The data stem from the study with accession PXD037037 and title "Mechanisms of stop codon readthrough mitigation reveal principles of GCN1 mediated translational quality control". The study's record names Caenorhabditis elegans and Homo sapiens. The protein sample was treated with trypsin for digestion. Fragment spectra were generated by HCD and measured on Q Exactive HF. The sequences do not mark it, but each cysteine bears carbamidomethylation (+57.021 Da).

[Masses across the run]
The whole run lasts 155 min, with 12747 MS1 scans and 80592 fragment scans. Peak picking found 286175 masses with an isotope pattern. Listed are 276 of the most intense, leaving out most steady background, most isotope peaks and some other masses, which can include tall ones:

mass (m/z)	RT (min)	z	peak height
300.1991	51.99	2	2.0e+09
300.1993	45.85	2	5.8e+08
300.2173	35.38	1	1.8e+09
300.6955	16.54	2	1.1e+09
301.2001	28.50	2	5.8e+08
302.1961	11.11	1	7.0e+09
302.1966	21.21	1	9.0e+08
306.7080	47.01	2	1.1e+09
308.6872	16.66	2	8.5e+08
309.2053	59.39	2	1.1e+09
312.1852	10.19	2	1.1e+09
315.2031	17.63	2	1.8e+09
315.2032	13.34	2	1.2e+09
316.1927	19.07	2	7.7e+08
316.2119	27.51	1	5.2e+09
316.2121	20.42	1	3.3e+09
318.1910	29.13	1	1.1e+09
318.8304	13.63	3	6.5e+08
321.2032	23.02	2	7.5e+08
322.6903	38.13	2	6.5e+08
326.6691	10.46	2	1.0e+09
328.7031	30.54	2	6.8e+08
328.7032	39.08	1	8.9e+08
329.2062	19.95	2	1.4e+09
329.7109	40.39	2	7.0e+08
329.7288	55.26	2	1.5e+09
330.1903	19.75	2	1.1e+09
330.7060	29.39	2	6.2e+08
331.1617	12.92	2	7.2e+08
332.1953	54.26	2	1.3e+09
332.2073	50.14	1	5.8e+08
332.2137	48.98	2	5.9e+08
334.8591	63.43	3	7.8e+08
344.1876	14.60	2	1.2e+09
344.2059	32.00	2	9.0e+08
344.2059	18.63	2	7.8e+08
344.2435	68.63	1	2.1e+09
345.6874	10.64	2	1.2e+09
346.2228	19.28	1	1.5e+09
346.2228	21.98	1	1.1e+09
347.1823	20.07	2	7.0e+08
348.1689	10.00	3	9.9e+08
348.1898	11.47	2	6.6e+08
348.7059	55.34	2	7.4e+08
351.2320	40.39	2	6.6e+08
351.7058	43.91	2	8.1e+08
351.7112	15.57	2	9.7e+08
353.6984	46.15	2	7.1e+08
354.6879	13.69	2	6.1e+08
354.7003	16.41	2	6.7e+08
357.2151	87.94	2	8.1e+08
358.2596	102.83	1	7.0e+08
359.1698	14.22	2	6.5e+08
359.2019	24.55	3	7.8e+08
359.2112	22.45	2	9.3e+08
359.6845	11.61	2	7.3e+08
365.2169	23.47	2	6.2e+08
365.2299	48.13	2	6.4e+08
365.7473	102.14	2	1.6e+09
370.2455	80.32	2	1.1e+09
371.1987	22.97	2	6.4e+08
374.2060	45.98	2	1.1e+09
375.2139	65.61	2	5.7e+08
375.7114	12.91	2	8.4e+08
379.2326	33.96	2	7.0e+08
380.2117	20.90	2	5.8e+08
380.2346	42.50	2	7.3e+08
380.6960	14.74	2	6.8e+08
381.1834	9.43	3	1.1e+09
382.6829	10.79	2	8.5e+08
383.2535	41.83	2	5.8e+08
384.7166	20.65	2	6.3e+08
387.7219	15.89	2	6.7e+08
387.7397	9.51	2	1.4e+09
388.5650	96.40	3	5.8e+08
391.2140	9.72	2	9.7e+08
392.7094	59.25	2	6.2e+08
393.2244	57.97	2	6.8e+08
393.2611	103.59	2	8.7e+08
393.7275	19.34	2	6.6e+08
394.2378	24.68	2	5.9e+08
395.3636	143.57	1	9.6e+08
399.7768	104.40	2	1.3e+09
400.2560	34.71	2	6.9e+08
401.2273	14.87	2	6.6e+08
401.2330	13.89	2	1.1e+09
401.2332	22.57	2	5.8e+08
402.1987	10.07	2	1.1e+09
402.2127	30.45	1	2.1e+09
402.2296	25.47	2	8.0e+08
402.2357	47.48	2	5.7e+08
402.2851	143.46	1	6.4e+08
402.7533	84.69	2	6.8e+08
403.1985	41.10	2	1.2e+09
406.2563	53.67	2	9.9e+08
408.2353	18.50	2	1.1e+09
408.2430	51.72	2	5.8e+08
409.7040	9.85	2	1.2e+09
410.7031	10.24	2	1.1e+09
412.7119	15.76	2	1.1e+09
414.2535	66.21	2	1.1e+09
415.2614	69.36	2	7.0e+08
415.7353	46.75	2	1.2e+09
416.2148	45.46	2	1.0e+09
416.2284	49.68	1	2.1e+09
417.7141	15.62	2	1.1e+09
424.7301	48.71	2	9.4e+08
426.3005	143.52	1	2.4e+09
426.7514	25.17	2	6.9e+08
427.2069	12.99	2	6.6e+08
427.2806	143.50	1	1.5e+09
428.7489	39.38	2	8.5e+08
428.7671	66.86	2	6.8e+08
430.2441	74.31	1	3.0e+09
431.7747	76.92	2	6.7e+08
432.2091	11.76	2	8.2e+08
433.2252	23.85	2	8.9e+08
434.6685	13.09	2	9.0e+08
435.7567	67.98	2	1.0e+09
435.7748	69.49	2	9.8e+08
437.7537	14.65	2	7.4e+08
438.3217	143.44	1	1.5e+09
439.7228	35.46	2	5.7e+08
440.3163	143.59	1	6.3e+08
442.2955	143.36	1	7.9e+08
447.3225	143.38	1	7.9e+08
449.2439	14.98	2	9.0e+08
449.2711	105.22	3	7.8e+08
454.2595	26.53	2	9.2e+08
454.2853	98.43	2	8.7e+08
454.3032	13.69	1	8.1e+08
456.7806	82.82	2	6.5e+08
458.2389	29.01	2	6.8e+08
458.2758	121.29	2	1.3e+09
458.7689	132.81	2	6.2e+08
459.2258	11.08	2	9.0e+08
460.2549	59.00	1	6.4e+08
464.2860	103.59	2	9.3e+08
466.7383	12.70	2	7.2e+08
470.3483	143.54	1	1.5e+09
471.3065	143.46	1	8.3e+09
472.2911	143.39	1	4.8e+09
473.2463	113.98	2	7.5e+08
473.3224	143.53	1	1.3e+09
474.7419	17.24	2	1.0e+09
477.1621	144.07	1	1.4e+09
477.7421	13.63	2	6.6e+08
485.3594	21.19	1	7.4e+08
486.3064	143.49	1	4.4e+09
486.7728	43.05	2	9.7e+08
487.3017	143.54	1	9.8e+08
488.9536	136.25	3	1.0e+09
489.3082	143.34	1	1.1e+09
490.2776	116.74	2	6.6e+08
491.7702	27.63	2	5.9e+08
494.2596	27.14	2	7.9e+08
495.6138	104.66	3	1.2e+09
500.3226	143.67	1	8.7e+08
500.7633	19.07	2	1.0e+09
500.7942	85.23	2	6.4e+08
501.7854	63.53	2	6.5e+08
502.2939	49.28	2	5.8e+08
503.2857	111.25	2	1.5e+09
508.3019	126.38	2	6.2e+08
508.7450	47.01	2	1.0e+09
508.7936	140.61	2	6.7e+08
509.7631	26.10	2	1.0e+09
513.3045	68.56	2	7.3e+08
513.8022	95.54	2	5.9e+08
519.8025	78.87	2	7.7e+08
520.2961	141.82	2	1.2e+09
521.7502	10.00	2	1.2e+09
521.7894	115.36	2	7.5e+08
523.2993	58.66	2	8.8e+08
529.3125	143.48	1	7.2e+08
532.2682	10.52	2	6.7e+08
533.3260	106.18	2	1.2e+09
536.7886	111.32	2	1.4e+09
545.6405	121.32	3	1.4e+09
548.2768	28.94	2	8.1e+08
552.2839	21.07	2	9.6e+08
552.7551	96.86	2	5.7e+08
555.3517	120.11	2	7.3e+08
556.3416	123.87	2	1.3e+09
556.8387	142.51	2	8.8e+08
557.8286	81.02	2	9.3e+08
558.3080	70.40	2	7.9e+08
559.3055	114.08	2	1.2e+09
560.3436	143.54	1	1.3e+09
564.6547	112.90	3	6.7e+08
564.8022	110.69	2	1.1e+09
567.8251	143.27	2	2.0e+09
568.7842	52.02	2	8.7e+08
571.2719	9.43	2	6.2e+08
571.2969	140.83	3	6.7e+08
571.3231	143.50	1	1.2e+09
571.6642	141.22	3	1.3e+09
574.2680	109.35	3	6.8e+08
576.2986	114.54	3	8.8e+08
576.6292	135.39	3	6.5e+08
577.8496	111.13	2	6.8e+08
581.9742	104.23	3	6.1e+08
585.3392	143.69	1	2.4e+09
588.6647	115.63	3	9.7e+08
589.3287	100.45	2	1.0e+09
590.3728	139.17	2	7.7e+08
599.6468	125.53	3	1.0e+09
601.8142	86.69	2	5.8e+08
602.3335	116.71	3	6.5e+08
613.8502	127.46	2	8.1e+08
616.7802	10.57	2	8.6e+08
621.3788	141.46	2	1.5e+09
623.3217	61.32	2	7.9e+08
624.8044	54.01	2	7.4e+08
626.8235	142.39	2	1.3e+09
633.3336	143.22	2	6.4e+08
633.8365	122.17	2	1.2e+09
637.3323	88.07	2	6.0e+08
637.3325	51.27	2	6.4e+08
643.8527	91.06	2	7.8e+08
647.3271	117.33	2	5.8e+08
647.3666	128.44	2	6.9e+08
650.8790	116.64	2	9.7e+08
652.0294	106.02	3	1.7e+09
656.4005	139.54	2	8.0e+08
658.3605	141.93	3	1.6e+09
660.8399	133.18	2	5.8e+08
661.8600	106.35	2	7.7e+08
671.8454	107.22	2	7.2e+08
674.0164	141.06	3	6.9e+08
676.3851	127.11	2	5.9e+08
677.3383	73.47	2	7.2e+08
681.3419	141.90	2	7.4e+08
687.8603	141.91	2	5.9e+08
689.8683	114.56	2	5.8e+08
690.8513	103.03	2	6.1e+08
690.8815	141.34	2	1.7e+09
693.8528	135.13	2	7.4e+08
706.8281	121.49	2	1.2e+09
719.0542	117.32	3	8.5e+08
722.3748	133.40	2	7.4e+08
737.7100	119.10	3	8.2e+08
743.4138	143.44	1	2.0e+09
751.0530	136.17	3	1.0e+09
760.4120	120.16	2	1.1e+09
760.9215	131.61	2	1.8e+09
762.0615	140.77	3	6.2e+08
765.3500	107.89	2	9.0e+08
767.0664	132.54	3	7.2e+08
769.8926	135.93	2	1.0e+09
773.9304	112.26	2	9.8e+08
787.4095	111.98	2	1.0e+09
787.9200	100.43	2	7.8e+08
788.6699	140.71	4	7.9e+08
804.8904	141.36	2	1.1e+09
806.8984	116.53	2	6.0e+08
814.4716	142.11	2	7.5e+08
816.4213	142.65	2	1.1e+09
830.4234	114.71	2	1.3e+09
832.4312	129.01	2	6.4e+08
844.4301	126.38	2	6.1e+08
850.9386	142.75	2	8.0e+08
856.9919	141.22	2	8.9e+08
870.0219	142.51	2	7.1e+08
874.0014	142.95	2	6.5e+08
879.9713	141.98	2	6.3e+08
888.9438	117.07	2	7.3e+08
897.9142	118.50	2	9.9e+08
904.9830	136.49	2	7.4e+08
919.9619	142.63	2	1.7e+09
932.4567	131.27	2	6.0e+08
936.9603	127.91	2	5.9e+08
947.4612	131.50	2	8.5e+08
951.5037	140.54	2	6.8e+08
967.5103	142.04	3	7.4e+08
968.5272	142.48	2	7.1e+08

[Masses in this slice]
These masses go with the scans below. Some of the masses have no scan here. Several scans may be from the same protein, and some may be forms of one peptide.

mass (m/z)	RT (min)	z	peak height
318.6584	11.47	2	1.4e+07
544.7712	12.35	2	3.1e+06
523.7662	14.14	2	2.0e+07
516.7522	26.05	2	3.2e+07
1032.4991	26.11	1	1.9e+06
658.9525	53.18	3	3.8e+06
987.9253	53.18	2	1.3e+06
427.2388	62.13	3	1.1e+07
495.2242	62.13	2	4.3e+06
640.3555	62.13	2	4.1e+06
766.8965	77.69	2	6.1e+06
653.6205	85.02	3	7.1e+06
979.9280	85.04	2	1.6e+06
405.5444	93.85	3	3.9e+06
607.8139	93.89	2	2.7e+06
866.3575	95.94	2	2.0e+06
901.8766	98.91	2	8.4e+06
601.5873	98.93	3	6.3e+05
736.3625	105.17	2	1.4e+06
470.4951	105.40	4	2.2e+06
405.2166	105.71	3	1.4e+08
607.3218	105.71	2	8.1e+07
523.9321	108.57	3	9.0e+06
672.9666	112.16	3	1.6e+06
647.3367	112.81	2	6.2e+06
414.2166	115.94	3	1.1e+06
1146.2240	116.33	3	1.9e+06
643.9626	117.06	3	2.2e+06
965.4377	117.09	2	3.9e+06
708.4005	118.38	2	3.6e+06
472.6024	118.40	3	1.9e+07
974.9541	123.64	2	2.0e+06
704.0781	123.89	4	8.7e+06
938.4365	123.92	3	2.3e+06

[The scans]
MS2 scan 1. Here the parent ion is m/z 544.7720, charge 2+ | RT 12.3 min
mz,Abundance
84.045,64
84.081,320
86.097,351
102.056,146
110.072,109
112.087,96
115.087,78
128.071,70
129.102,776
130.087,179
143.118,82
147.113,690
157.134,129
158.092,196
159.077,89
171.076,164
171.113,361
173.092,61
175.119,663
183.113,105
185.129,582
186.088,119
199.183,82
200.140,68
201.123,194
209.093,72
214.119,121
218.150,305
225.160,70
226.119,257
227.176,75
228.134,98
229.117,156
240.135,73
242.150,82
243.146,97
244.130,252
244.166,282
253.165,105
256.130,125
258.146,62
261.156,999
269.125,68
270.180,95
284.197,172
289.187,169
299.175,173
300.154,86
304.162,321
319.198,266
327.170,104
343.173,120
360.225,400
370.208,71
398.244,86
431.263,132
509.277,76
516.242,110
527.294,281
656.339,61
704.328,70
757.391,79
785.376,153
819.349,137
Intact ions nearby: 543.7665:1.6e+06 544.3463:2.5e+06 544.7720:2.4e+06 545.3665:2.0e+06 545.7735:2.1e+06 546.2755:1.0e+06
Proposed peptide: LRDAEAEER
Reliability: strong, 90%
Alternatives: LRQEEEER, very weak, 5%
Fragment ions, taking the likeliest candidate:
* 84.045 = imm. E-H2O
* 86.097 = imm. L/I
* 102.056 = imm. E
* 112.087 = imm. R-NH3
* 158.092 = y(1)-NH3
* 175.119 = y(1)
* 253.165 = b(2)-NH3
* 304.162 = y(2)
* 656.339 = b(6)
* 704.328 = y(6)
* 785.376 = b(7)
* 819.349 = y(7)

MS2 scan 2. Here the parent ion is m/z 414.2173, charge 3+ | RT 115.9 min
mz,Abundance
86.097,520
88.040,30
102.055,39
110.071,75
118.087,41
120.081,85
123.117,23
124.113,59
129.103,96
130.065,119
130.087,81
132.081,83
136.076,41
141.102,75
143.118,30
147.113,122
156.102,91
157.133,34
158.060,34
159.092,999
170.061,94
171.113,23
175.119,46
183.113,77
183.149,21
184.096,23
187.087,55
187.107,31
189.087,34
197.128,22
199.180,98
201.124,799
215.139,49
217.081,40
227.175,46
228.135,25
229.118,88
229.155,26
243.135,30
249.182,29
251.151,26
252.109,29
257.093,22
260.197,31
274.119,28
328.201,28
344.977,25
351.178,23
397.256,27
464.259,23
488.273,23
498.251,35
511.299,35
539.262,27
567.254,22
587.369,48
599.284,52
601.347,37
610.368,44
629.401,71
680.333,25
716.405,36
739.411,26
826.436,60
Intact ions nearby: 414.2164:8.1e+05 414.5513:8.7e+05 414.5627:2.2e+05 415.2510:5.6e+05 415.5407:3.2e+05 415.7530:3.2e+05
Proposed peptide: DIWSEVNHLK
Reliability: very strong, 99%
Alternatives: none
Fragment ions:
* 86.097 = imm. L/I
* 88.040 = a(1)
* 102.055 = imm. E
* 110.071 = imm. H
* 129.103 = y(1)-H2O
* 130.087 = y(1)-NH3
* 147.113 = y(1)
* 159.092 = imm. W
* 189.087 = internal SE-CO
* 201.124 = a(2)
* 217.081 = internal SE
* 229.118 = b(2)
* 251.151 = internal HL
* 252.109 = internal NH
* 260.197 = y(2)
* 274.119 = internal WS
* 351.178 = internal VNH
* 397.256 = y(3)
* 464.259 = internal VNHL
* 498.251 = y(8)-NH3 2+
* 511.299 = y(4)
* 610.368 = y(5)
* 739.411 = y(6)
* 826.436 = y(7)

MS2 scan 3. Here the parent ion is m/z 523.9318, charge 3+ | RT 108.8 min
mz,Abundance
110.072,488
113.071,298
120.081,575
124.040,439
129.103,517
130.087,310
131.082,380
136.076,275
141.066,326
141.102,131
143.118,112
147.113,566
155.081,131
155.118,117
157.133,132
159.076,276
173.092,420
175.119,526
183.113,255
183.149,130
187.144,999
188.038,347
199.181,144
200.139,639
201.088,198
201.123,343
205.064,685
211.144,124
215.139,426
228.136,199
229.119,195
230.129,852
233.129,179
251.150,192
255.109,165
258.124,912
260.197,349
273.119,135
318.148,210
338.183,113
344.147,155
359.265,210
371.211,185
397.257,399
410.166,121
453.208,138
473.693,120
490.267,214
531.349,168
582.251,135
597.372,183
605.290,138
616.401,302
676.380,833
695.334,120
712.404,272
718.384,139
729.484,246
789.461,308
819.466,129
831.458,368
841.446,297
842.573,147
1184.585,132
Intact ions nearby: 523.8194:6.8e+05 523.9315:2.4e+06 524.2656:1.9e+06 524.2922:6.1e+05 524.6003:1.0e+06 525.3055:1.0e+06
Proposed peptide: GTNIDDIEDSIHIK
Reliability: very strong, 99%
Alternatives: none
Fragment ions:
* 110.072 = imm. H
* 129.103 = y(1)-H2O
* 130.087 = y(1)-NH3
* 131.082 = a(2)
* 141.066 = b(2)-H2O
* 147.113 = y(1)
* 159.076 = b(2)
* 255.109 = b(3)-H2O
* 260.197 = y(2)
* 273.119 = b(3)
* 338.183 = internal SIH
* 344.147 = internal IDD
* 397.257 = y(3)
* 453.208 = internal DSIH
* 597.372 = y(5)
* 712.404 = y(6)
* 841.446 = y(7)
* 1184.585 = y(10)

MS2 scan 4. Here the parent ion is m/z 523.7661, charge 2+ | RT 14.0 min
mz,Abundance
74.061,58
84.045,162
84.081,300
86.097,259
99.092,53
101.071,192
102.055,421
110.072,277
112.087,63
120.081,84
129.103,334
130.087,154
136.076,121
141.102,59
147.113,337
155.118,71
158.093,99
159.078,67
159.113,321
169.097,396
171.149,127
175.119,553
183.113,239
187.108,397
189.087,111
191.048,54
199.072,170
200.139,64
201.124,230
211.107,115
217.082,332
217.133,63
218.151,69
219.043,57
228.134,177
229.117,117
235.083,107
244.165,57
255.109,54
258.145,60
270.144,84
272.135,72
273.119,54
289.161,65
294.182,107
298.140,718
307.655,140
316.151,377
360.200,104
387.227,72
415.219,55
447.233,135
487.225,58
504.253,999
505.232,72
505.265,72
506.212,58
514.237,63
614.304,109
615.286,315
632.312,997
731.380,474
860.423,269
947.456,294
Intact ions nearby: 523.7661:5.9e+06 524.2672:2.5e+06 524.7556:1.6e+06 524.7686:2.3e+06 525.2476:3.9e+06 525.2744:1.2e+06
Proposed peptide: VSEVQGSANR
Reliability: very strong, 99%
Alternatives: none
Fragment ions:
* 84.045 = imm. E-H2O
* 101.071 = imm. Q
* 102.055 = imm. E
* 112.087 = imm. R-NH3
* 158.093 = y(1)-NH3
* 159.078 = internal SA
* 159.113 = a(2)
* 169.097 = b(2)-H2O
* 175.119 = y(1)
* 187.108 = b(2)
* 189.087 = internal SE-CO
* 199.072 = internal SE-H2O
* 200.139 = internal VQ-CO
* 201.124 = internal EV-CO
* 211.107 = internal EV-H2O
* 217.082 = internal SE
* 228.134 = internal VQ
* 229.117 = internal EV
* 255.109 = internal QGS-H2O
* 272.135 = y(2)-NH3
* 273.119 = internal QGS
* 289.161 = y(2)
* 298.140 = b(3)-H2O
* 307.655 = y(6)-H2O 2+
* 316.151 = b(3)
* 360.200 = y(3)
* 387.227 = a(4)
* 415.219 = b(4)
* 447.233 = y(4)
* 487.225 = y(5)-NH3
* 504.253 = y(5)
* 614.304 = y(6)-H2O
* 615.286 = y(6)-NH3
* 632.312 = y(6)
* 731.380 = y(7)
* 860.423 = y(8)
* 947.456 = y(9)

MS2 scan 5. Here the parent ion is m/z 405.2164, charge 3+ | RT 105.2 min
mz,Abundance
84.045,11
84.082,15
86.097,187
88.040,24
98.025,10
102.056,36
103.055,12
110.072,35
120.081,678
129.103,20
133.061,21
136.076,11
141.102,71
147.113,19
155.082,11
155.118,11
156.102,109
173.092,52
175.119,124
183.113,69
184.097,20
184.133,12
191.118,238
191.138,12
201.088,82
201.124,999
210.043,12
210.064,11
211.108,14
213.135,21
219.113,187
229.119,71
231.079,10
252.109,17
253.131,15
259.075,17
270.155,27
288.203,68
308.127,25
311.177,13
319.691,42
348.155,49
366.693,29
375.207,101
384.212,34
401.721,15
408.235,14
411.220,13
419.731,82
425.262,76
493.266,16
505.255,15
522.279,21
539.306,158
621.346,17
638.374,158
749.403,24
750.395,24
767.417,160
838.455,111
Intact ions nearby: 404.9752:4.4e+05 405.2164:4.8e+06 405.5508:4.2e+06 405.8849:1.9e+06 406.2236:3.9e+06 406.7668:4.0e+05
Proposed peptide: DIFAEVNHIR
Reliability: very strong, 99%
Alternatives: none
Fragment ions:
* 84.045 = imm. E-H2O
* 86.097 = imm. L/I
* 88.040 = a(1)
* 102.056 = imm. E
* 110.072 = imm. H
* 120.081 = imm. F
* 173.092 = internal AE-CO
* 175.119 = y(1)
* 191.118 = internal FA-CO
* 201.088 = internal AE
* 201.124 = a(2)
* 211.108 = b(2)-H2O
* 213.135 = y(3) 2+
* 219.113 = internal FA
* 229.119 = b(2)
* 252.109 = internal NH
* 270.155 = y(4) 2+
* 288.203 = y(2)
* 311.177 = y(5)-NH3 2+
* 319.691 = y(5) 2+
* 348.155 = internal FAE
* 375.207 = y(6)-H2O 2+
* 384.212 = y(6) 2+
* 408.235 = y(3)-NH3
* 411.220 = y(7)-NH3 2+
* 419.731 = y(7) 2+
* 425.262 = y(3)
* 493.266 = y(8) 2+
* 522.279 = y(4)-NH3
* 539.306 = y(4)
* 621.346 = y(5)-NH3
* 638.374 = y(5)
* 749.403 = y(6)-H2O
* 750.395 = y(6)-NH3
* 767.417 = y(6)
* 838.455 = y(7)

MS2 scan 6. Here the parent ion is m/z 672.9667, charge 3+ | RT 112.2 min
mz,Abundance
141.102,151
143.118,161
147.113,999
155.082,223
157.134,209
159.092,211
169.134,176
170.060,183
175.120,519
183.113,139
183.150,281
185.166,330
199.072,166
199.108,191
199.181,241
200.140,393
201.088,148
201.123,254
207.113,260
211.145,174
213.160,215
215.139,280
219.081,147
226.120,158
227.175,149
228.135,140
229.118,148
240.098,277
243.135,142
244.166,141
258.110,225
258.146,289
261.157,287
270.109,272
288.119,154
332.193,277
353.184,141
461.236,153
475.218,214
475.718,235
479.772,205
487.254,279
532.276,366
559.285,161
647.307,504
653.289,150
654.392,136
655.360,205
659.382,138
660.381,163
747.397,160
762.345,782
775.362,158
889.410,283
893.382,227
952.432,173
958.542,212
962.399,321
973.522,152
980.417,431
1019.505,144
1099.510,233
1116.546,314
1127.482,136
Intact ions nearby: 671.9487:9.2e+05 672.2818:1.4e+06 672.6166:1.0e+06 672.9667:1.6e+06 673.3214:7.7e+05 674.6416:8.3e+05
Proposed peptide: DDRFLDMSFNQDAEANK isolated at M+1
Reliability: very strong, 99%
Alternatives: none
Fragment ions:
* 147.113 = y(1)
* 261.157 = y(2)
* 332.193 = y(3)
* 461.236 = y(4)
* 532.276 = y(5)
* 647.307 = b(5)
* 762.345 = b(6)
* 775.362 = y(7)
* 889.410 = y(8)
* 893.382 = b(7)
* 962.399 = b(8)-H2O
* 980.417 = b(8)
* 1127.482 = b(9)

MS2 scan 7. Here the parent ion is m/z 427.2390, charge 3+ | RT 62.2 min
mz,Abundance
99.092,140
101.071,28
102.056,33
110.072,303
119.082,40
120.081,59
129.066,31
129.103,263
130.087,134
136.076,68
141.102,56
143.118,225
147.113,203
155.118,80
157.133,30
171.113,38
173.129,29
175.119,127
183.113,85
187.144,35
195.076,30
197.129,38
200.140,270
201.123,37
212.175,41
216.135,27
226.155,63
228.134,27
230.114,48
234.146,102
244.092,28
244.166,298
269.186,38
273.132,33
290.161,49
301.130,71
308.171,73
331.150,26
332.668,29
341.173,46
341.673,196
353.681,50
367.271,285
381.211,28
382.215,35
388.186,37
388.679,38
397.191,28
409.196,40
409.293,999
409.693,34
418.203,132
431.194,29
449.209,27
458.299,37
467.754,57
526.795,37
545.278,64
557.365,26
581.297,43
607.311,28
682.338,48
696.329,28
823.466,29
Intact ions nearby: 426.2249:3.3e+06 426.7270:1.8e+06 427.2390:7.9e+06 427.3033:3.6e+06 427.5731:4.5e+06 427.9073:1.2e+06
Proposed peptide: NITQEHVTLPK
Reliability: very strong, 99%
Alternatives: none
Fragment ions:
* 101.071 = imm. Q
* 102.056 = imm. E
* 110.072 = imm. H
* 129.103 = y(1)-H2O
* 130.087 = y(1)-NH3
* 147.113 = y(1)
* 200.140 = a(2)
* 226.155 = y(2)-H2O
* 228.134 = b(2)
* 244.166 = y(2)
* 458.299 = y(4)
* 467.754 = y(8)-NH3 2+
* 526.795 = y(9) 2+
* 557.365 = y(5)
* 823.466 = y(7)

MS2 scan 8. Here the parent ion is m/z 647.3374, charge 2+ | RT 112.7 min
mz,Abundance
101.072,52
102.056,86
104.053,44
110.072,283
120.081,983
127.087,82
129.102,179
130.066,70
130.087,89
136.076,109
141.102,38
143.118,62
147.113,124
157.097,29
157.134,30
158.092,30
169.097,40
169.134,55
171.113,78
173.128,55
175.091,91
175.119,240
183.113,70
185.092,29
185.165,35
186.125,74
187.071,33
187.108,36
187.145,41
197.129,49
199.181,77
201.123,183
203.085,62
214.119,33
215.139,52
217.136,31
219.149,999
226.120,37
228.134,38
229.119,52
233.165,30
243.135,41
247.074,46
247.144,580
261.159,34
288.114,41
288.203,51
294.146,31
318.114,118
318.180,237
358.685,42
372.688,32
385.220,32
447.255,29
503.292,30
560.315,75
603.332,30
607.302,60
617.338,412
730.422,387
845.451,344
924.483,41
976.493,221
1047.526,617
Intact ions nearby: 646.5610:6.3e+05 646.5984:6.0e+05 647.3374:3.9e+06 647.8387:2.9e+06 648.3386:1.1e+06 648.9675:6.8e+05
Proposed peptide: FVAMDLGGTNLR
Reliability: very strong, 99%
Alternatives: none
Fragment ions:
* 104.053 = imm. M
* 120.081 = imm. F
* 143.118 = internal VA-CO
* 158.092 = y(1)-NH3
* 171.113 = internal VA
* 175.091 = internal AM-CO
* 175.119 = y(1)
* 201.123 = internal DL-CO
* 203.085 = internal AM
* 219.149 = a(2)
* 228.134 = internal NL
* 229.119 = internal DL
* 247.074 = internal MD
* 247.144 = b(2)
* 288.203 = y(2)
* 318.114 = internal AMD
* 318.180 = b(3)
* 385.220 = y(3)-NH3
* 503.292 = y(4)
* 560.315 = y(5)
* 617.338 = y(6)
* 730.422 = y(7)
* 845.451 = y(8)
* 976.493 = y(9)
* 1047.526 = y(10)

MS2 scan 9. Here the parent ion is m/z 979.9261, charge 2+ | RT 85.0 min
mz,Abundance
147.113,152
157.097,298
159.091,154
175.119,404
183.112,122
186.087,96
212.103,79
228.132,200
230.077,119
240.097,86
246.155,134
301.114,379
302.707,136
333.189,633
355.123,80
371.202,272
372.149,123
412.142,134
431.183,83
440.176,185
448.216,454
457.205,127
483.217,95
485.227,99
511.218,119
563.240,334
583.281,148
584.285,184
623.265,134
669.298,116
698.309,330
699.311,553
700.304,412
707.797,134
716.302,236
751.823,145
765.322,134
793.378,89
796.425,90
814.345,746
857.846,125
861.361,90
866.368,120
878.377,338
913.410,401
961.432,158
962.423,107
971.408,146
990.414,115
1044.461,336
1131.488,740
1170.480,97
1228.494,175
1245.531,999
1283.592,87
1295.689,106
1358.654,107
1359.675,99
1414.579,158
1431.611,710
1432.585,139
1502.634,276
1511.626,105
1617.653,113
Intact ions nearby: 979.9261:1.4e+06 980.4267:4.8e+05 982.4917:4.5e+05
Proposed peptide: GVANDAWNSMVNHDDSAR
Reliability: very strong, 99%
Alternatives: none
Fragment ions:
* 157.097 = b(2)
* 159.091 = imm. W
* 175.119 = y(1)
* 186.087 = internal AN
* 228.132 = b(3)
* 230.077 = internal ND
* 246.155 = y(2)
* 301.114 = internal AND
* 333.189 = y(3)
* 372.149 = internal ANDA
* 431.183 = y(4)-NH3
* 440.176 = b(5)-NH3
* 448.216 = y(4)
* 457.205 = b(5)
* 511.218 = b(6)-NH3
* 563.240 = y(5)
* 623.265 = y(11) 2+
* 700.304 = y(6)
* 707.797 = y(12)-NH3 2+
* 716.302 = y(12) 2+
* 751.823 = y(13) 2+
* 814.345 = y(7)
* 857.846 = y(15)-NH3 2+
* 866.368 = y(15) 2+
* 913.410 = y(8)
* 971.408 = p-NH3 2+
* 1044.461 = y(9)
* 1131.488 = y(10)
* 1228.494 = y(11)-NH3
* 1245.531 = y(11)
* 1414.579 = y(12)-NH3
* 1431.611 = y(12)
* 1502.634 = y(13)
* 1511.626 = b(14)
* 1617.653 = y(14)

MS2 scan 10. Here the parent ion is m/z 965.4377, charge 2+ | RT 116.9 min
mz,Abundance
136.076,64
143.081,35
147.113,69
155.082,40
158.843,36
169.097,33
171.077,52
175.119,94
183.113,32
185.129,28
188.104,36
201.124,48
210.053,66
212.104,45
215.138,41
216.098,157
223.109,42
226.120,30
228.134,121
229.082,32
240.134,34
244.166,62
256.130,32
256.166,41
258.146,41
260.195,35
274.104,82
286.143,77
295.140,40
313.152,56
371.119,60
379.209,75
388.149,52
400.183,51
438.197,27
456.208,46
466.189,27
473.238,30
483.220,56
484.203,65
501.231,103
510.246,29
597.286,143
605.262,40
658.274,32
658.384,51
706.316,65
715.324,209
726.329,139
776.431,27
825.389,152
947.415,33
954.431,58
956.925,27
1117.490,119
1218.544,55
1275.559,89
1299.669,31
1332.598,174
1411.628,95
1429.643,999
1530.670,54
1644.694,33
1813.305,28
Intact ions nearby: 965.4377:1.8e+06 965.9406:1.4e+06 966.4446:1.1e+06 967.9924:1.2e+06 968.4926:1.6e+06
Proposed peptide: GDLNTPGGTYEVESMGFR
Reliability: very strong, 99%
Alternatives: none
Fragment ions:
* 136.076 = imm. Y
* 155.082 = internal PG
* 175.119 = y(1)
* 188.104 = internal NT-CO
* 212.104 = internal PGG
* 216.098 = internal NT
* 228.134 = internal LN
* 256.130 = internal TPG
* 258.146 = a(3)
* 286.143 = b(3)
* 295.140 = internal NTP-H2O
* 313.152 = internal NTP
* 379.209 = y(3)
* 400.183 = b(4)
* 473.238 = a(5)
* 483.220 = b(5)-H2O
* 484.203 = b(5)-NH3
* 501.231 = b(5)
* 510.246 = y(4)
* 597.286 = y(5)
* 658.274 = y(12)-NH3 2+
* 706.316 = y(13)-H2O 2+
* 715.324 = y(13) 2+
* 726.329 = y(6)
* 825.389 = y(7)
* 954.431 = y(8)
* 956.925 = p-NH3 2+
* 1117.490 = y(9)
* 1218.544 = y(10)
* 1275.559 = y(11)
* 1332.598 = y(12)
* 1411.628 = y(13)-H2O
* 1429.643 = y(13)
* 1530.670 = y(14)

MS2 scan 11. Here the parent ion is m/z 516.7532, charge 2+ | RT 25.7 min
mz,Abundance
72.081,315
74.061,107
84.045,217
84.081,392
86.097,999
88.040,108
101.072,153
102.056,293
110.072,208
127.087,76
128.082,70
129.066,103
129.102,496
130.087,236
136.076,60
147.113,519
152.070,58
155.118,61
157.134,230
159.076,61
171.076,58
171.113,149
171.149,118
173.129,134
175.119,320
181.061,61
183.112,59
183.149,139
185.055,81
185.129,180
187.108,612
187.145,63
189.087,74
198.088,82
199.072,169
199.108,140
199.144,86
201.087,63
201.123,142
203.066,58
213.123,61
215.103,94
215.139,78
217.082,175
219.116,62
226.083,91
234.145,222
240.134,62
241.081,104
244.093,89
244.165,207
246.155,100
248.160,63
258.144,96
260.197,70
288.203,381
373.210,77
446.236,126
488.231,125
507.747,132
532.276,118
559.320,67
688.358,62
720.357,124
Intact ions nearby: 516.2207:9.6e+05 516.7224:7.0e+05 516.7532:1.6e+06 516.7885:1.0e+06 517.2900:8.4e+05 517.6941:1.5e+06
Proposed peptide: QSEELAEAR
Reliability: very strong, 99%
Alternatives: none
Fragment ions:
* 84.045 = imm. E-H2O
* 86.097 = imm. L/I
* 101.072 = a(1)
* 102.056 = imm. E
* 175.119 = y(1)
* 198.088 = b(2)-H2O
* 199.072 = b(2)-NH3
* 246.155 = y(2)
* 446.236 = y(4)
* 507.747 = p-H2O 2+
* 559.320 = y(5)
* 688.358 = y(6)

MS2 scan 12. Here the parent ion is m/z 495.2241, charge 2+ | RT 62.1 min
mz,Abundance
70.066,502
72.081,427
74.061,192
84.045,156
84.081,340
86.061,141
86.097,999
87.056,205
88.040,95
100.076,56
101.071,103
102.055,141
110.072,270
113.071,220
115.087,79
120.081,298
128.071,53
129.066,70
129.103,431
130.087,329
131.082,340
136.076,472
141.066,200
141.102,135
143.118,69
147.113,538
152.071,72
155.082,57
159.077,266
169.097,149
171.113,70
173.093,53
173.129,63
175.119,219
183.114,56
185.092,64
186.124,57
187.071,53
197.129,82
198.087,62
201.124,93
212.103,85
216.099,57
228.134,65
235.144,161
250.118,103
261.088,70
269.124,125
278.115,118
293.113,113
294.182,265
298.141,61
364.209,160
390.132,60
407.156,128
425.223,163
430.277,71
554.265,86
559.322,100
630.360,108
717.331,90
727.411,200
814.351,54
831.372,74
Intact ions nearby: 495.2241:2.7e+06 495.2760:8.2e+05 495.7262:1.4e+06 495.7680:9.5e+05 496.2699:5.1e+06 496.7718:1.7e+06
Proposed peptide: GTNYEMFK
Reliability: very strong, 99%
Alternatives: none
Fragment ions:
* 74.061 = imm. T
* 84.045 = imm. E-H2O
* 84.081 = imm. K-NH3
* 87.056 = imm. N
* 102.055 = imm. E
* 120.081 = imm. F
* 129.103 = y(1)-H2O
* 130.087 = y(1)-NH3
* 131.082 = a(2)
* 136.076 = imm. Y
* 141.066 = b(2)-H2O
* 147.113 = y(1)
* 159.077 = b(2)
* 269.124 = y(4)-NH3 2+
* 294.182 = y(2)
* 407.156 = internal NYE
* 425.223 = y(3)
* 554.265 = y(4)
* 717.331 = y(5)
* 814.351 = y(6)-NH3
* 831.372 = y(6)

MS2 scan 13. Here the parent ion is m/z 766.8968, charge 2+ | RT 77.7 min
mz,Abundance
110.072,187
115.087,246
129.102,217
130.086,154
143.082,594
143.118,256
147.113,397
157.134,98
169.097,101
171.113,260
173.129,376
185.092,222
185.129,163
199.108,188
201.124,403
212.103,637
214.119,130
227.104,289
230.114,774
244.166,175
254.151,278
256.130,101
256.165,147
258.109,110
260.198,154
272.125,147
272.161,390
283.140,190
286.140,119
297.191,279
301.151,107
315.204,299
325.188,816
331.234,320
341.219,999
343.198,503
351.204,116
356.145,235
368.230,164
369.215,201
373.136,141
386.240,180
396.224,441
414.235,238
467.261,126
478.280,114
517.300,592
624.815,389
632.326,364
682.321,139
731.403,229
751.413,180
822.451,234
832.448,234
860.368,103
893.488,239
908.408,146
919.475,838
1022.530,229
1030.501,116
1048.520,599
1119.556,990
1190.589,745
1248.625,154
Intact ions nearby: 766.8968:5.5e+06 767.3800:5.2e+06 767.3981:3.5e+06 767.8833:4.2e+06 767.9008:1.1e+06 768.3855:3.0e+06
Proposed peptide: AASLAAESTVDGEAIK
Reliability: very strong, 99%
Alternatives: none
Fragment ions:
* 115.087 = a(2)
* 129.102 = y(1)-H2O
* 130.086 = y(1)-NH3
* 143.082 = b(2)
* 147.113 = y(1)
* 157.134 = internal LA-CO
* 173.129 = internal SL-CO
* 185.129 = internal LA
* 201.124 = internal SL
* 212.103 = b(3)-H2O
* 230.114 = b(3)
* 254.151 = internal ASL-H2O
* 256.165 = internal LAA
* 258.109 = internal GEA
* 260.198 = y(2)
* 272.125 = internal AAE
* 272.161 = internal ASL
* 315.204 = a(4)
* 325.188 = b(4)-H2O
* 331.234 = y(3)
* 343.198 = b(4)
* 373.136 = internal DGEA
* 386.240 = a(5)
* 396.224 = b(5)-H2O
* 414.235 = b(5)
* 467.261 = b(6)-H2O
* 517.300 = y(5)
* 632.326 = y(6)
* 731.403 = y(7)
* 832.448 = y(8)
* 919.475 = y(9)
* 1030.501 = y(10)-H2O
* 1048.520 = y(10)
* 1119.556 = y(11)
* 1190.589 = y(12)
Looks chimeric with: GLDPEEAASSVHPPK, 2+, precursor 767.38. Ions: b(2) 171.113, y(2) 244.166, b(3) 286.140, y(3) 341.219, y(4) 478.280, y(7) 751.413, y(8) 822.451, y(9) 893.488, y(10) 1022.530, y(12) 1248.625

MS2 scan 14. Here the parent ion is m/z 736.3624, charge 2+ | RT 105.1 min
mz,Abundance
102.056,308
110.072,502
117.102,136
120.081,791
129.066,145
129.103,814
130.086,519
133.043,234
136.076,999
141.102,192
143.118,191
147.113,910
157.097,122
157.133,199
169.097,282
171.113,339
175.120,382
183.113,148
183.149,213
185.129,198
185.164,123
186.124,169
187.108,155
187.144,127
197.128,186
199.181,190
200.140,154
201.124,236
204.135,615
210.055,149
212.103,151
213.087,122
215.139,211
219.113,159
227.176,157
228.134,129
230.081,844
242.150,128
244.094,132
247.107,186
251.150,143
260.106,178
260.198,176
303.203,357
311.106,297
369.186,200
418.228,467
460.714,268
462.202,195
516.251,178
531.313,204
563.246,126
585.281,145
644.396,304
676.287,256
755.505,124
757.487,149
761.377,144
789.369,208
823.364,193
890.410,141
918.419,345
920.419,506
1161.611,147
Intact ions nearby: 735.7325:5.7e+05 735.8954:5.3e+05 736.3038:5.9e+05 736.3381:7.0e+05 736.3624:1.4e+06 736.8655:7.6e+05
Proposed peptide: YM[Oxidation]M[Oxidation]EQILIDVGK
Reliability: very strong, 99%
Alternatives: none
Fragment ions:
* 102.056 = imm. E
* 129.103 = y(1)-H2O
* 130.086 = y(1)-NH3
* 136.076 = imm. Y
* 147.113 = y(1)
* 186.124 = y(2)-H2O
* 187.108 = y(2)-NH3
* 204.135 = y(2)
* 247.107 = b(2)-CH4SO
* 303.203 = y(3)
* 311.106 = b(2)
* 418.228 = y(4)
* 531.313 = y(5)
* 644.396 = y(6)
* 757.487 = y(7)
* 1161.611 = y(10)

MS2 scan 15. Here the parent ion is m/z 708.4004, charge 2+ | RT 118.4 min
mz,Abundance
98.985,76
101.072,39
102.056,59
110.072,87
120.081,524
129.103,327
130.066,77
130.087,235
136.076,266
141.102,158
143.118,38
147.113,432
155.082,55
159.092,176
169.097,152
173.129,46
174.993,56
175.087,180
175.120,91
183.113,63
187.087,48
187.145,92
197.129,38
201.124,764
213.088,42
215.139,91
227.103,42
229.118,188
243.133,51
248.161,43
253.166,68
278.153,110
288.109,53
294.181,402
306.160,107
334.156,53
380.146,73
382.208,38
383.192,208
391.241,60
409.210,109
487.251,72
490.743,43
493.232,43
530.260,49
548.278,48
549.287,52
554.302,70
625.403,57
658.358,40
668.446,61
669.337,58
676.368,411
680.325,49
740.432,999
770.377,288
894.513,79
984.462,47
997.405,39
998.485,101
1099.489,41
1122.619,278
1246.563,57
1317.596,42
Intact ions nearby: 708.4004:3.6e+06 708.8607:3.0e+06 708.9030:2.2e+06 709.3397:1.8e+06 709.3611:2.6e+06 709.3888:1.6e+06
Proposed peptide: IRELLDPGLDFK
Reliability: very strong, 99%
Alternatives: none
Fragment ions:
* 102.056 = imm. E
* 120.081 = imm. F
* 129.103 = y(1)-H2O
* 130.087 = y(1)-NH3
* 147.113 = y(1)
* 155.082 = internal PG
* 201.124 = internal LD-CO
* 213.088 = internal DP
* 215.139 = internal EL-CO
* 229.118 = internal LD
* 243.133 = internal EL
* 253.166 = b(2)-NH3
* 294.181 = y(2)
* 382.208 = b(3)-NH3
* 383.192 = internal LDPG
* 409.210 = y(3)
* 530.260 = internal PGLDF
* 625.403 = b(5)
* 658.358 = y(6)-H2O
* 676.368 = y(6)
* 740.432 = b(6)
* 894.513 = b(8)
* 1122.619 = b(10)

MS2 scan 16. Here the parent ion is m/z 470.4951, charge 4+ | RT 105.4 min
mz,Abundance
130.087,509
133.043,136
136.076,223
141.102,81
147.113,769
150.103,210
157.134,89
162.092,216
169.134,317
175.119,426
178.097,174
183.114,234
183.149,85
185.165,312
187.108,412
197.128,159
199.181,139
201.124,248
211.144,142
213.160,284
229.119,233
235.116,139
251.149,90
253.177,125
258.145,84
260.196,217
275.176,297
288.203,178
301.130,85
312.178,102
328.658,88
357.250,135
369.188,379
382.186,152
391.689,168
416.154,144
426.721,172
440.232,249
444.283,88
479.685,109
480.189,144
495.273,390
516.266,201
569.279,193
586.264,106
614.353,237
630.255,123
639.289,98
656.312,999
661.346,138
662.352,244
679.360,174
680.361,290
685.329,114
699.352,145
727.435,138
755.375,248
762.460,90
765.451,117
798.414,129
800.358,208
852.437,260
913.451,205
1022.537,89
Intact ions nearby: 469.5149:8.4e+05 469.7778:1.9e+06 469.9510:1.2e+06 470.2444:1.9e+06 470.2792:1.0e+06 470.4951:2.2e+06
Proposed peptide: LDVDYHIGLPVSEQHR isolated at M+1
Reliability: very strong, 99%
Alternatives: none
Fragment ions:
* 136.076 = imm. Y
* 175.119 = y(1)
* 201.124 = a(2)
* 229.119 = b(2)
* 312.178 = y(2)
* 328.658 = y(5) 2+
* 369.188 = y(6)-H2O 2+
* 416.154 = internal DYH
* 426.721 = y(7) 2+
* 440.232 = y(3)
* 569.279 = y(4)
* 639.289 = y(5)-NH3
* 656.312 = y(5)
* 755.375 = y(6)
* 852.437 = y(7)
* 913.451 = b(8)
* 1022.537 = y(9)

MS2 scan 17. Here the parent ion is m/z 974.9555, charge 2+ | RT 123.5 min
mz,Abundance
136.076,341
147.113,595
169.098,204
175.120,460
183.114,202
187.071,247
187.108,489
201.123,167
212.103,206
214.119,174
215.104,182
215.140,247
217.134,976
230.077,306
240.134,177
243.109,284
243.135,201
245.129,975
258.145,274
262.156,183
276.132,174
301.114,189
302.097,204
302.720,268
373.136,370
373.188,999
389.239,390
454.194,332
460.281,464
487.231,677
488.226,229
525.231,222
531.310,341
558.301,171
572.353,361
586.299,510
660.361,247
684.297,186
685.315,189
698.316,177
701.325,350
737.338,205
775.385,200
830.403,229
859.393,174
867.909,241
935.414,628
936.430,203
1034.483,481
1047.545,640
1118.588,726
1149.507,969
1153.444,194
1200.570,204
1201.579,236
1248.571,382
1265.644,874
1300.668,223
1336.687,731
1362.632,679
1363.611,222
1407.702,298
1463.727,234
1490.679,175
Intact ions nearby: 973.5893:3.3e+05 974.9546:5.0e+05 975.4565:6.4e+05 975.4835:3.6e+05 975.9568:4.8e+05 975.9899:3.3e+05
Proposed peptide: DVPFQNVDVCDEAALEK
Reliability: very strong, 99%
Alternatives: none
Fragment ions:
* 147.113 = y(1)
* 187.108 = a(2)
* 215.104 = b(2)
* 258.145 = y(2)-H2O
* 373.188 = internal PFQ
* 389.239 = y(3)
* 460.281 = y(4)
* 487.231 = internal PFQN
* 531.310 = y(5)
* 586.299 = internal PFQNV
* 660.361 = y(6)
* 684.297 = b(6)-NH3
* 701.325 = b(6)
* 737.338 = y(13)-NH3 2+
* 775.385 = y(7)
* 859.393 = y(15)-NH3 2+
* 867.909 = y(15) 2+
* 935.414 = y(8)
* 1034.483 = y(9)
* 1149.507 = y(10)
* 1248.571 = y(11)
* 1362.632 = y(12)
* 1490.679 = y(13)
Looks chimeric with: ELGGDAAAFAATSTDLQGVR, 2+, precursor 975.49. Ions: y(1) 175.120, b(2) 243.135, y(5) 572.353, b(8) 685.315, y(10) 1047.545, y(11) 1118.588, y(12) 1265.644, y(13) 1336.687

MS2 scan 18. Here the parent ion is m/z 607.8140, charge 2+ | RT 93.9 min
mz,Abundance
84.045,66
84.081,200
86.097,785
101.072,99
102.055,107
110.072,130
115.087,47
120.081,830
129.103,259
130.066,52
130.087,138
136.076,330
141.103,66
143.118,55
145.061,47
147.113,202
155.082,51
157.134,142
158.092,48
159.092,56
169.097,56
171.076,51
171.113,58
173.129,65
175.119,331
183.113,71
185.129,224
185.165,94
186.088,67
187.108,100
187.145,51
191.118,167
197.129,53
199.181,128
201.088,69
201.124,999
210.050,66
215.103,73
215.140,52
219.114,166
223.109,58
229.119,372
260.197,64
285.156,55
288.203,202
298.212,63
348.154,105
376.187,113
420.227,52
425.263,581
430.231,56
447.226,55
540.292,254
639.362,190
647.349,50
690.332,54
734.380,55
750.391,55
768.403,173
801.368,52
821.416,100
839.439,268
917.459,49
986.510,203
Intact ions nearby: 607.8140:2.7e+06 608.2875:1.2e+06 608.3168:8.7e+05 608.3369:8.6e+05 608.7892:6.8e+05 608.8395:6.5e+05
Relative to scan 5, this peptide measures about 0.99 Da heavier. Recurring here: scan 5's b(2), y(1), y(2) and y(3). Shifted by that mass, divided by the ion's charge: scan 5's y(4) to 540.292, y(5) to 639.362, y(6) to 768.403, y(7) to 839.439, y(7) 2+ to 420.227.
Proposed peptide: DIFAEVN[Deamidated]HIR
Reliability: very strong, 99%
Alternatives: none
Fragment ions:
* 84.045 = imm. E-H2O
* 86.097 = imm. L/I
* 102.055 = imm. E
* 110.072 = imm. H
* 120.081 = imm. F
* 158.092 = y(1)-NH3
* 175.119 = y(1)
* 187.108 = internal VN[Deamidated]-CO
* 191.118 = internal FA-CO
* 201.088 = internal AE
* 201.124 = a(2)
* 215.103 = internal VN[Deamidated]
* 219.114 = internal FA
* 229.119 = b(2)
* 288.203 = y(2)
* 348.154 = internal FAE
* 376.187 = b(3)
* 420.227 = y(7) 2+
* 425.263 = y(3)
* 447.226 = b(4)
* 540.292 = y(4)
* 639.362 = y(5)
* 750.391 = y(6)-H2O
* 768.403 = y(6)
* 839.439 = y(7)
* 986.510 = y(8)

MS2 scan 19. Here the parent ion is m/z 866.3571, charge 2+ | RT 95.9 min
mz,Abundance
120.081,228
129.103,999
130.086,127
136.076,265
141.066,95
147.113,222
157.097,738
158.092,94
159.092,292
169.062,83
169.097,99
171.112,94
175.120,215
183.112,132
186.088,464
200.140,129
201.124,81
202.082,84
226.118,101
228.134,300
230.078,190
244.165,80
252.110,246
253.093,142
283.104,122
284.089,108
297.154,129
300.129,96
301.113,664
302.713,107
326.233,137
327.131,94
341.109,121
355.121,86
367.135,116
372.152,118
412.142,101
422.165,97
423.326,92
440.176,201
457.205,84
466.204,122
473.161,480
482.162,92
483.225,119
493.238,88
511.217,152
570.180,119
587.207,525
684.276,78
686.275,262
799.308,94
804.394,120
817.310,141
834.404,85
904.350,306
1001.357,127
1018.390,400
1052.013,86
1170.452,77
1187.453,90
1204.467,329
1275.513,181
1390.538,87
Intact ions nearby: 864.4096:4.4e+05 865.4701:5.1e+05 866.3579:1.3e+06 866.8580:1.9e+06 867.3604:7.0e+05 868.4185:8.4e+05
Against scan 9, this peptide measures about 227.14 Da lighter. Recurring here: scan 9's b(2), b(3) and b(5). Shifted by that mass: scan 9's y(6) to 473.161 (y(4) here), y(7) to 587.207 (y(5) here), y(8) to 686.275 (y(6) here), y(9) to 817.310 (y(7) here), y(10) to 904.350 (y(8) here).
Proposed peptide: GVANDAWNSMVNHDDS
Reliability: very strong, 99%
Alternatives: none
Fragment ions:
* 129.103 = a(2)
* 157.097 = b(2)
* 158.092 = internal AN-CO
* 159.092 = imm. W
* 171.112 = internal VA
* 186.088 = internal AN
* 200.140 = a(3)
* 202.082 = internal NS
* 228.134 = b(3)
* 230.078 = internal ND
* 252.110 = internal NH
* 253.093 = internal HD
* 301.113 = internal AND
* 367.135 = internal NHD
* 372.152 = internal ANDA
* 440.176 = b(5)-NH3
* 457.205 = b(5)
* 466.204 = internal VNHD
* 473.161 = y(4)
* 482.162 = internal NHDD
* 511.217 = b(6)-NH3
* 570.180 = y(5)-NH3
* 587.207 = y(5)
* 686.275 = y(6)
* 799.308 = y(7)-H2O
* 817.310 = y(7)
* 904.350 = y(8)
* 1001.357 = y(9)-NH3
* 1018.390 = y(9)
* 1187.453 = y(10)-NH3
* 1204.467 = y(10)
* 1275.513 = y(11)
* 1390.538 = y(12)

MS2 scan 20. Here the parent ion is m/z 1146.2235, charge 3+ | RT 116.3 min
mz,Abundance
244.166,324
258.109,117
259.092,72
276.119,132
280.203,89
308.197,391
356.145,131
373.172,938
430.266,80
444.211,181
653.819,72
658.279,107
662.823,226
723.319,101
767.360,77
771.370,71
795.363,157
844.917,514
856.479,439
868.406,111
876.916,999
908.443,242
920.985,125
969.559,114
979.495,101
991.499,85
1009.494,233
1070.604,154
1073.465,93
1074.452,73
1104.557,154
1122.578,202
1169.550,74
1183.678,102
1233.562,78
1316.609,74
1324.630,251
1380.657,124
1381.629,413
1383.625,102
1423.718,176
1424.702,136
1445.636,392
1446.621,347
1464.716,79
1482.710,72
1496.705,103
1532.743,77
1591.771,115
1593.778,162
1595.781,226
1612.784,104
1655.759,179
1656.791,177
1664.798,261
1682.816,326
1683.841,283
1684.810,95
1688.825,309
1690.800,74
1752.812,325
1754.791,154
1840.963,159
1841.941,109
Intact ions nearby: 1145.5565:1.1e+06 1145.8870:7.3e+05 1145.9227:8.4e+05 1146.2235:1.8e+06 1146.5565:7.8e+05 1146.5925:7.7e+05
Proposed peptide: LTNAEEHLTISDVSTAPPIPDTM[Oxidation]RQEQAPQE isolated at M+2
Reliability: strong, 90%
Alternatives: none
Fragment ions:
* 258.109 = y(2)-H2O
* 259.092 = y(2)-NH3
* 276.119 = y(2)
* 308.197 = internal PPI
* 356.145 = y(3)-NH3
* 373.172 = y(3)
* 444.211 = y(4)
* 653.819 = b(12)-H2O 2+
* 662.823 = b(12) 2+
* 723.319 = y(12) 2+
* 795.363 = b(7)
* 844.917 = y(15)-CH4SO 2+
* 868.406 = y(15)-NH3 2+
* 876.916 = y(15) 2+
* 908.443 = b(8)
* 991.499 = b(9)-H2O
* 1009.494 = b(9)
* 1104.557 = b(10)-H2O
* 1122.578 = b(10)
* 1169.550 = y(10)-CH4SO
* 1233.562 = y(10)
* 1324.630 = b(12)
* 1380.657 = y(25)-NH3 2+
* 1381.629 = y(12)-CH4SO
* 1423.718 = b(13)
* 1445.636 = y(12)
* 1591.771 = y(14)-CH4SO
* 1593.778 = b(15)-H2O
* 1655.759 = y(14)
* 1664.798 = b(16)-H2O
* 1682.816 = b(16)
* 1688.825 = y(15)-CH4SO
* 1752.812 = y(15)

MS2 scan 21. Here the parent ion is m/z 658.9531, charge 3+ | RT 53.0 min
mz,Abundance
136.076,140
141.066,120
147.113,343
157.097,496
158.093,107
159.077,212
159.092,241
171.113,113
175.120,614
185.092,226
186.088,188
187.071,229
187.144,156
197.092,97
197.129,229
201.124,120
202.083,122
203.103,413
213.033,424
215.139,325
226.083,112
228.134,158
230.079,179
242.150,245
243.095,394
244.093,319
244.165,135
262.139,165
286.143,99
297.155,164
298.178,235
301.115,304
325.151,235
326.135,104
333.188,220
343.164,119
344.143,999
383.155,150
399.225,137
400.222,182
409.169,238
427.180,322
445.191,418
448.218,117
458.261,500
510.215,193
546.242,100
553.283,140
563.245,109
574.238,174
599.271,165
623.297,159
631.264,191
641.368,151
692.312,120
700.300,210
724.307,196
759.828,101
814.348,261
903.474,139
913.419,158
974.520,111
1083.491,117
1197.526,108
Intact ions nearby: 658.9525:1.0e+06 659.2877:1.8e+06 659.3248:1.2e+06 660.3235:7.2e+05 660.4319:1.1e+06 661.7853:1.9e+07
Compared with scan 9, the neutral mass is about 16.00 Da heavier. The peaks in common include that scan's b(3), y(1), y(3), y(4), y(5), y(6), y(7) and y(8). Shifted by that mass, divided by the ion's charge: scan 9's y(11) 2+ to 631.264, y(12) 2+ to 724.307, y(13) 2+ to 759.828.
Proposed peptide: GVANDAWNSM[Oxidation]VNHDDSAR
Reliability: very strong, 99%
Alternatives: none
Fragment ions:
* 157.097 = b(2)
* 158.093 = y(1)-NH3
* 159.092 = imm. W
* 175.120 = y(1)
* 228.134 = b(3)
* 301.115 = internal AND
* 325.151 = b(4)-NH3
* 333.188 = y(3)
* 448.218 = y(4)
* 563.245 = y(5)
* 574.238 = y(10) 2+
* 599.271 = y(11)-CH4SO 2+
* 631.264 = y(11) 2+
* 692.312 = y(12)-CH4SO 2+
* 700.300 = y(6)
* 724.307 = y(12) 2+
* 759.828 = y(13) 2+
* 814.348 = y(7)
* 913.419 = y(8)
* 1083.491 = y(10)-CH4SO
* 1197.526 = y(11)-CH4SO

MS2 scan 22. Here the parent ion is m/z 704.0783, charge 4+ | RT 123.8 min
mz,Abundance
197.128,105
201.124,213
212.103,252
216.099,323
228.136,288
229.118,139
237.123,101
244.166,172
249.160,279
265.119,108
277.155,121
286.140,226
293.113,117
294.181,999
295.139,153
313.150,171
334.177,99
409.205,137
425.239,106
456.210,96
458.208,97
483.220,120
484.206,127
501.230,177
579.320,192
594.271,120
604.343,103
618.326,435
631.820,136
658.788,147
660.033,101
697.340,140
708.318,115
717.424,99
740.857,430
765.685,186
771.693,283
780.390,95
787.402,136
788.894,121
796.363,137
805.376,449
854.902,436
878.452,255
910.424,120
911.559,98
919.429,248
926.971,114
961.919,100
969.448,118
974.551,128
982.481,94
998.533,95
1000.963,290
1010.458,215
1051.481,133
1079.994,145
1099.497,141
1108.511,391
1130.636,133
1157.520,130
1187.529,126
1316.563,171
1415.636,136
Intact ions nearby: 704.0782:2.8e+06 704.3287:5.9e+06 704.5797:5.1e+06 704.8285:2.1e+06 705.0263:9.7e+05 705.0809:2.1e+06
Proposed peptide: GDLNTPGGTYEVESMGFRDHAGLDFK
Reliability: very strong, 99%
Alternatives: none
Fragment ions:
* 201.124 = internal DL-CO
* 212.103 = internal PGG
* 216.099 = internal NT
* 228.136 = internal LN
* 229.118 = internal DL
* 237.123 = internal TY-CO
* 265.119 = internal TY
* 277.155 = y(2)-NH3
* 286.140 = b(3)
* 293.113 = internal YE
* 294.181 = y(2)
* 295.139 = internal NTP-H2O
* 313.150 = internal NTP
* 409.205 = y(3)
* 483.220 = b(5)-H2O
* 484.206 = b(5)-NH3
* 501.230 = b(5)
* 579.320 = y(5)
* 631.820 = y(11) 2+
* 697.340 = y(12) 2+
* 740.857 = y(13) 2+
* 771.693 = y(21) 3+
* 787.402 = y(7)
* 805.376 = y(14) 2+
* 854.902 = y(15) 2+
* 910.424 = y(16)-H2O 2+
* 919.429 = y(16) 2+
* 1000.963 = y(17) 2+
* 1051.481 = y(18) 2+
* 1079.994 = y(19) 2+
* 1099.497 = y(20)-H2O 2+
* 1108.511 = y(20) 2+
* 1187.529 = b(12)-NH3
* 1316.563 = b(13)-NH3

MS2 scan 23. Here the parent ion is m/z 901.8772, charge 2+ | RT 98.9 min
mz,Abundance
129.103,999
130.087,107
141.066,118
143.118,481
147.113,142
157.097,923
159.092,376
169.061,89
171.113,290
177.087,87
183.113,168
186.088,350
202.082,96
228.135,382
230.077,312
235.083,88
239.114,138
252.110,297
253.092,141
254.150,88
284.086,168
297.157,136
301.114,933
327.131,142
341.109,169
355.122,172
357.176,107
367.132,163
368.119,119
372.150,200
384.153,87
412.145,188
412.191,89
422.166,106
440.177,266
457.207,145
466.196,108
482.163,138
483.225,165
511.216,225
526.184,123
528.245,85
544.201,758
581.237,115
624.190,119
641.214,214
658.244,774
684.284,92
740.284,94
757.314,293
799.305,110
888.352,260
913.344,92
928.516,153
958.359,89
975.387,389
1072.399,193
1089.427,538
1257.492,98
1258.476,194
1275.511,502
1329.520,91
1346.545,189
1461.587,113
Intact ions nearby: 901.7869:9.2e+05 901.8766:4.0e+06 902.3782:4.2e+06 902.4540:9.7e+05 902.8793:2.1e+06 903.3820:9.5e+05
Compared with scan 19, the neutral mass is about 71.04 Da heavier. The peaks in common include that scan's b(2), b(3) and b(5). Moved by the same mass: that scan's y(4) to 544.201 (y(5) here), y(5) to 658.244 (y(6) here), y(6) to 757.314 (y(7) here), y(7) to 888.352 (y(8) here), y(8) to 975.387 (y(9) here).
Proposed peptide: GVANDAWNSMVNHDDSA
Reliability: very strong, 99%
Alternatives: none
Fragment ions:
* 129.103 = a(2)
* 143.118 = internal VA-CO
* 157.097 = b(2)
* 159.092 = imm. W
* 171.113 = internal VA
* 177.087 = y(2)
* 186.088 = internal AN
* 202.082 = internal NS
* 228.135 = b(3)
* 230.077 = internal ND
* 252.110 = internal NH
* 253.092 = internal HD
* 301.114 = internal AND
* 368.119 = internal HDD
* 372.150 = internal ANDA
* 440.177 = b(5)-NH3
* 457.207 = b(5)
* 482.163 = internal NHDD
* 511.216 = b(6)-NH3
* 528.245 = b(6)
* 544.201 = y(5)
* 641.214 = y(6)-NH3
* 658.244 = y(6)
* 740.284 = y(7)-NH3
* 757.314 = y(7)
* 888.352 = y(8)
* 958.359 = y(9)-NH3
* 975.387 = y(9)
* 1072.399 = y(10)-NH3
* 1089.427 = y(10)
* 1257.492 = y(11)-H2O
* 1258.476 = y(11)-NH3
* 1275.511 = y(11)
* 1329.520 = y(12)-NH3
* 1346.545 = y(12)

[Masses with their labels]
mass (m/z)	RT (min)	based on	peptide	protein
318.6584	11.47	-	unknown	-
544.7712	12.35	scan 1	LRDAEAEER	hxk-2
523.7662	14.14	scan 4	VSEVQGSANR	ifb-1
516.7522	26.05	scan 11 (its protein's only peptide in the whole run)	QSEELAEAR	Hum-2 (Q17383) (rests on one peptide)
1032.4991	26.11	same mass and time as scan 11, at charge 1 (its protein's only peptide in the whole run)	QSEELAEAR	Hum-2 (Q17383) (rests on one peptide)
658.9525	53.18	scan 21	GVANDAWNSM[Oxidation]VNHDDSAR	col-80
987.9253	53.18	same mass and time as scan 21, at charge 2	GVANDAWNSM[Oxidation]VNHDDSAR	col-80
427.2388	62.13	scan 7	NITQEHVTLPK	Y39B6A.33
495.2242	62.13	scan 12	GTNYEMFK	Y54F10AM.8
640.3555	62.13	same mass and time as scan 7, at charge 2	NITQEHVTLPK	Y39B6A.33
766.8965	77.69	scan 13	AASLAAESTVDGEAIK	nasp-2
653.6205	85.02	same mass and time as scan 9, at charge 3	GVANDAWNSMVNHDDSAR	col-80
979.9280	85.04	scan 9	GVANDAWNSMVNHDDSAR	col-80
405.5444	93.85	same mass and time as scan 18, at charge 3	DIFAEVN[Deamidated]HIR	col-133
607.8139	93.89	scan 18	DIFAEVN[Deamidated]HIR	col-133
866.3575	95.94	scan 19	GVANDAWNSMVNHDDS	col-80
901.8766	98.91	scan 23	GVANDAWNSMVNHDDSA	col-80
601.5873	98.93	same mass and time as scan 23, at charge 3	GVANDAWNSMVNHDDSA	col-80
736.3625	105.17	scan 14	YM[Oxidation]M[Oxidation]EQILIDVGK	gale-1
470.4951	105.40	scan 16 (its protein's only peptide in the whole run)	LDVDYHIGLPVSEQHR isolated at M+1	lact-3 (rests on one peptide)
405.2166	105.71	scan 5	DIFAEVNHIR	col-133
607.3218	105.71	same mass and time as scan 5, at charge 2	DIFAEVNHIR	col-133
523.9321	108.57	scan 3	GTNIDDIEDSIHIK	Y39B6A.33
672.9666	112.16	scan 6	DDRFLDMSFNQDAEANK isolated at M+1	vps-13a
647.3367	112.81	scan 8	FVAMDLGGTNLR	hxk-2
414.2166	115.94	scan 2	DIWSEVNHLK	a variant or close relative of col-133
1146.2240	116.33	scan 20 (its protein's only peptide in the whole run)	LTNAEEHLTISDVSTAPPIPDTM[Oxidation]RQEQAPQE isolated at M+2	elb-1 (rests on one peptide)
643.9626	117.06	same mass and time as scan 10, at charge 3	GDLNTPGGTYEVESMGFR	Y54F10AM.8
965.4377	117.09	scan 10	GDLNTPGGTYEVESMGFR	Y54F10AM.8
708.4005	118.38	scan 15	IRELLDPGLDFK	hxk-2
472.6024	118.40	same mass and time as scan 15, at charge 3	IRELLDPGLDFK	hxk-2
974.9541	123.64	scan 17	DVPFQNVDVCDEAALEK	gale-1
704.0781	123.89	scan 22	GDLNTPGGTYEVESMGFRDHAGLDFK	Y54F10AM.8
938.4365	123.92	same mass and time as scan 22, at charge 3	GDLNTPGGTYEVESMGFRDHAGLDFK	Y54F10AM.8

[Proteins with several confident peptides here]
- Scans 1, 8 and 15: 3 peptides of Phosphotransferase (hxk-2, Q9XU15). These scans cover residues 104-115, 456-467 and 505-513 of its 552 residues.
- Scans 2, 5 and 18: 2 peptides of Nematode cuticle collagen N-terminal domain-containing protein (col-133, Q9XUE9) or of its close relatives.
- Scans 3 and 7: 2 peptides of Ribosome biogenesis protein NOP53 (Y39B6A.33, Q9NEU5). These scans cover residues 23-36 and 85-95 of its 438 residues.
- Scans 9, 19, 21 and 23: 3 peptides of Putative cuticle collagen 80 (col-80, Q09456). These scans cover residues 47-64 of its 317 residues.
- Scans 10, 12 and 22: 3 peptides of Putative phospholipase B-like 3 (Y54F10AM.8, Q9BL07). These scans cover residues 489-522 of its 581 residues.
- Scans 14 and 17: 2 peptides of UDP-glucose 4-epimerase (gale-1, Q564Q1). These scans cover residues 59-75 and 163-174 of its 349 residues.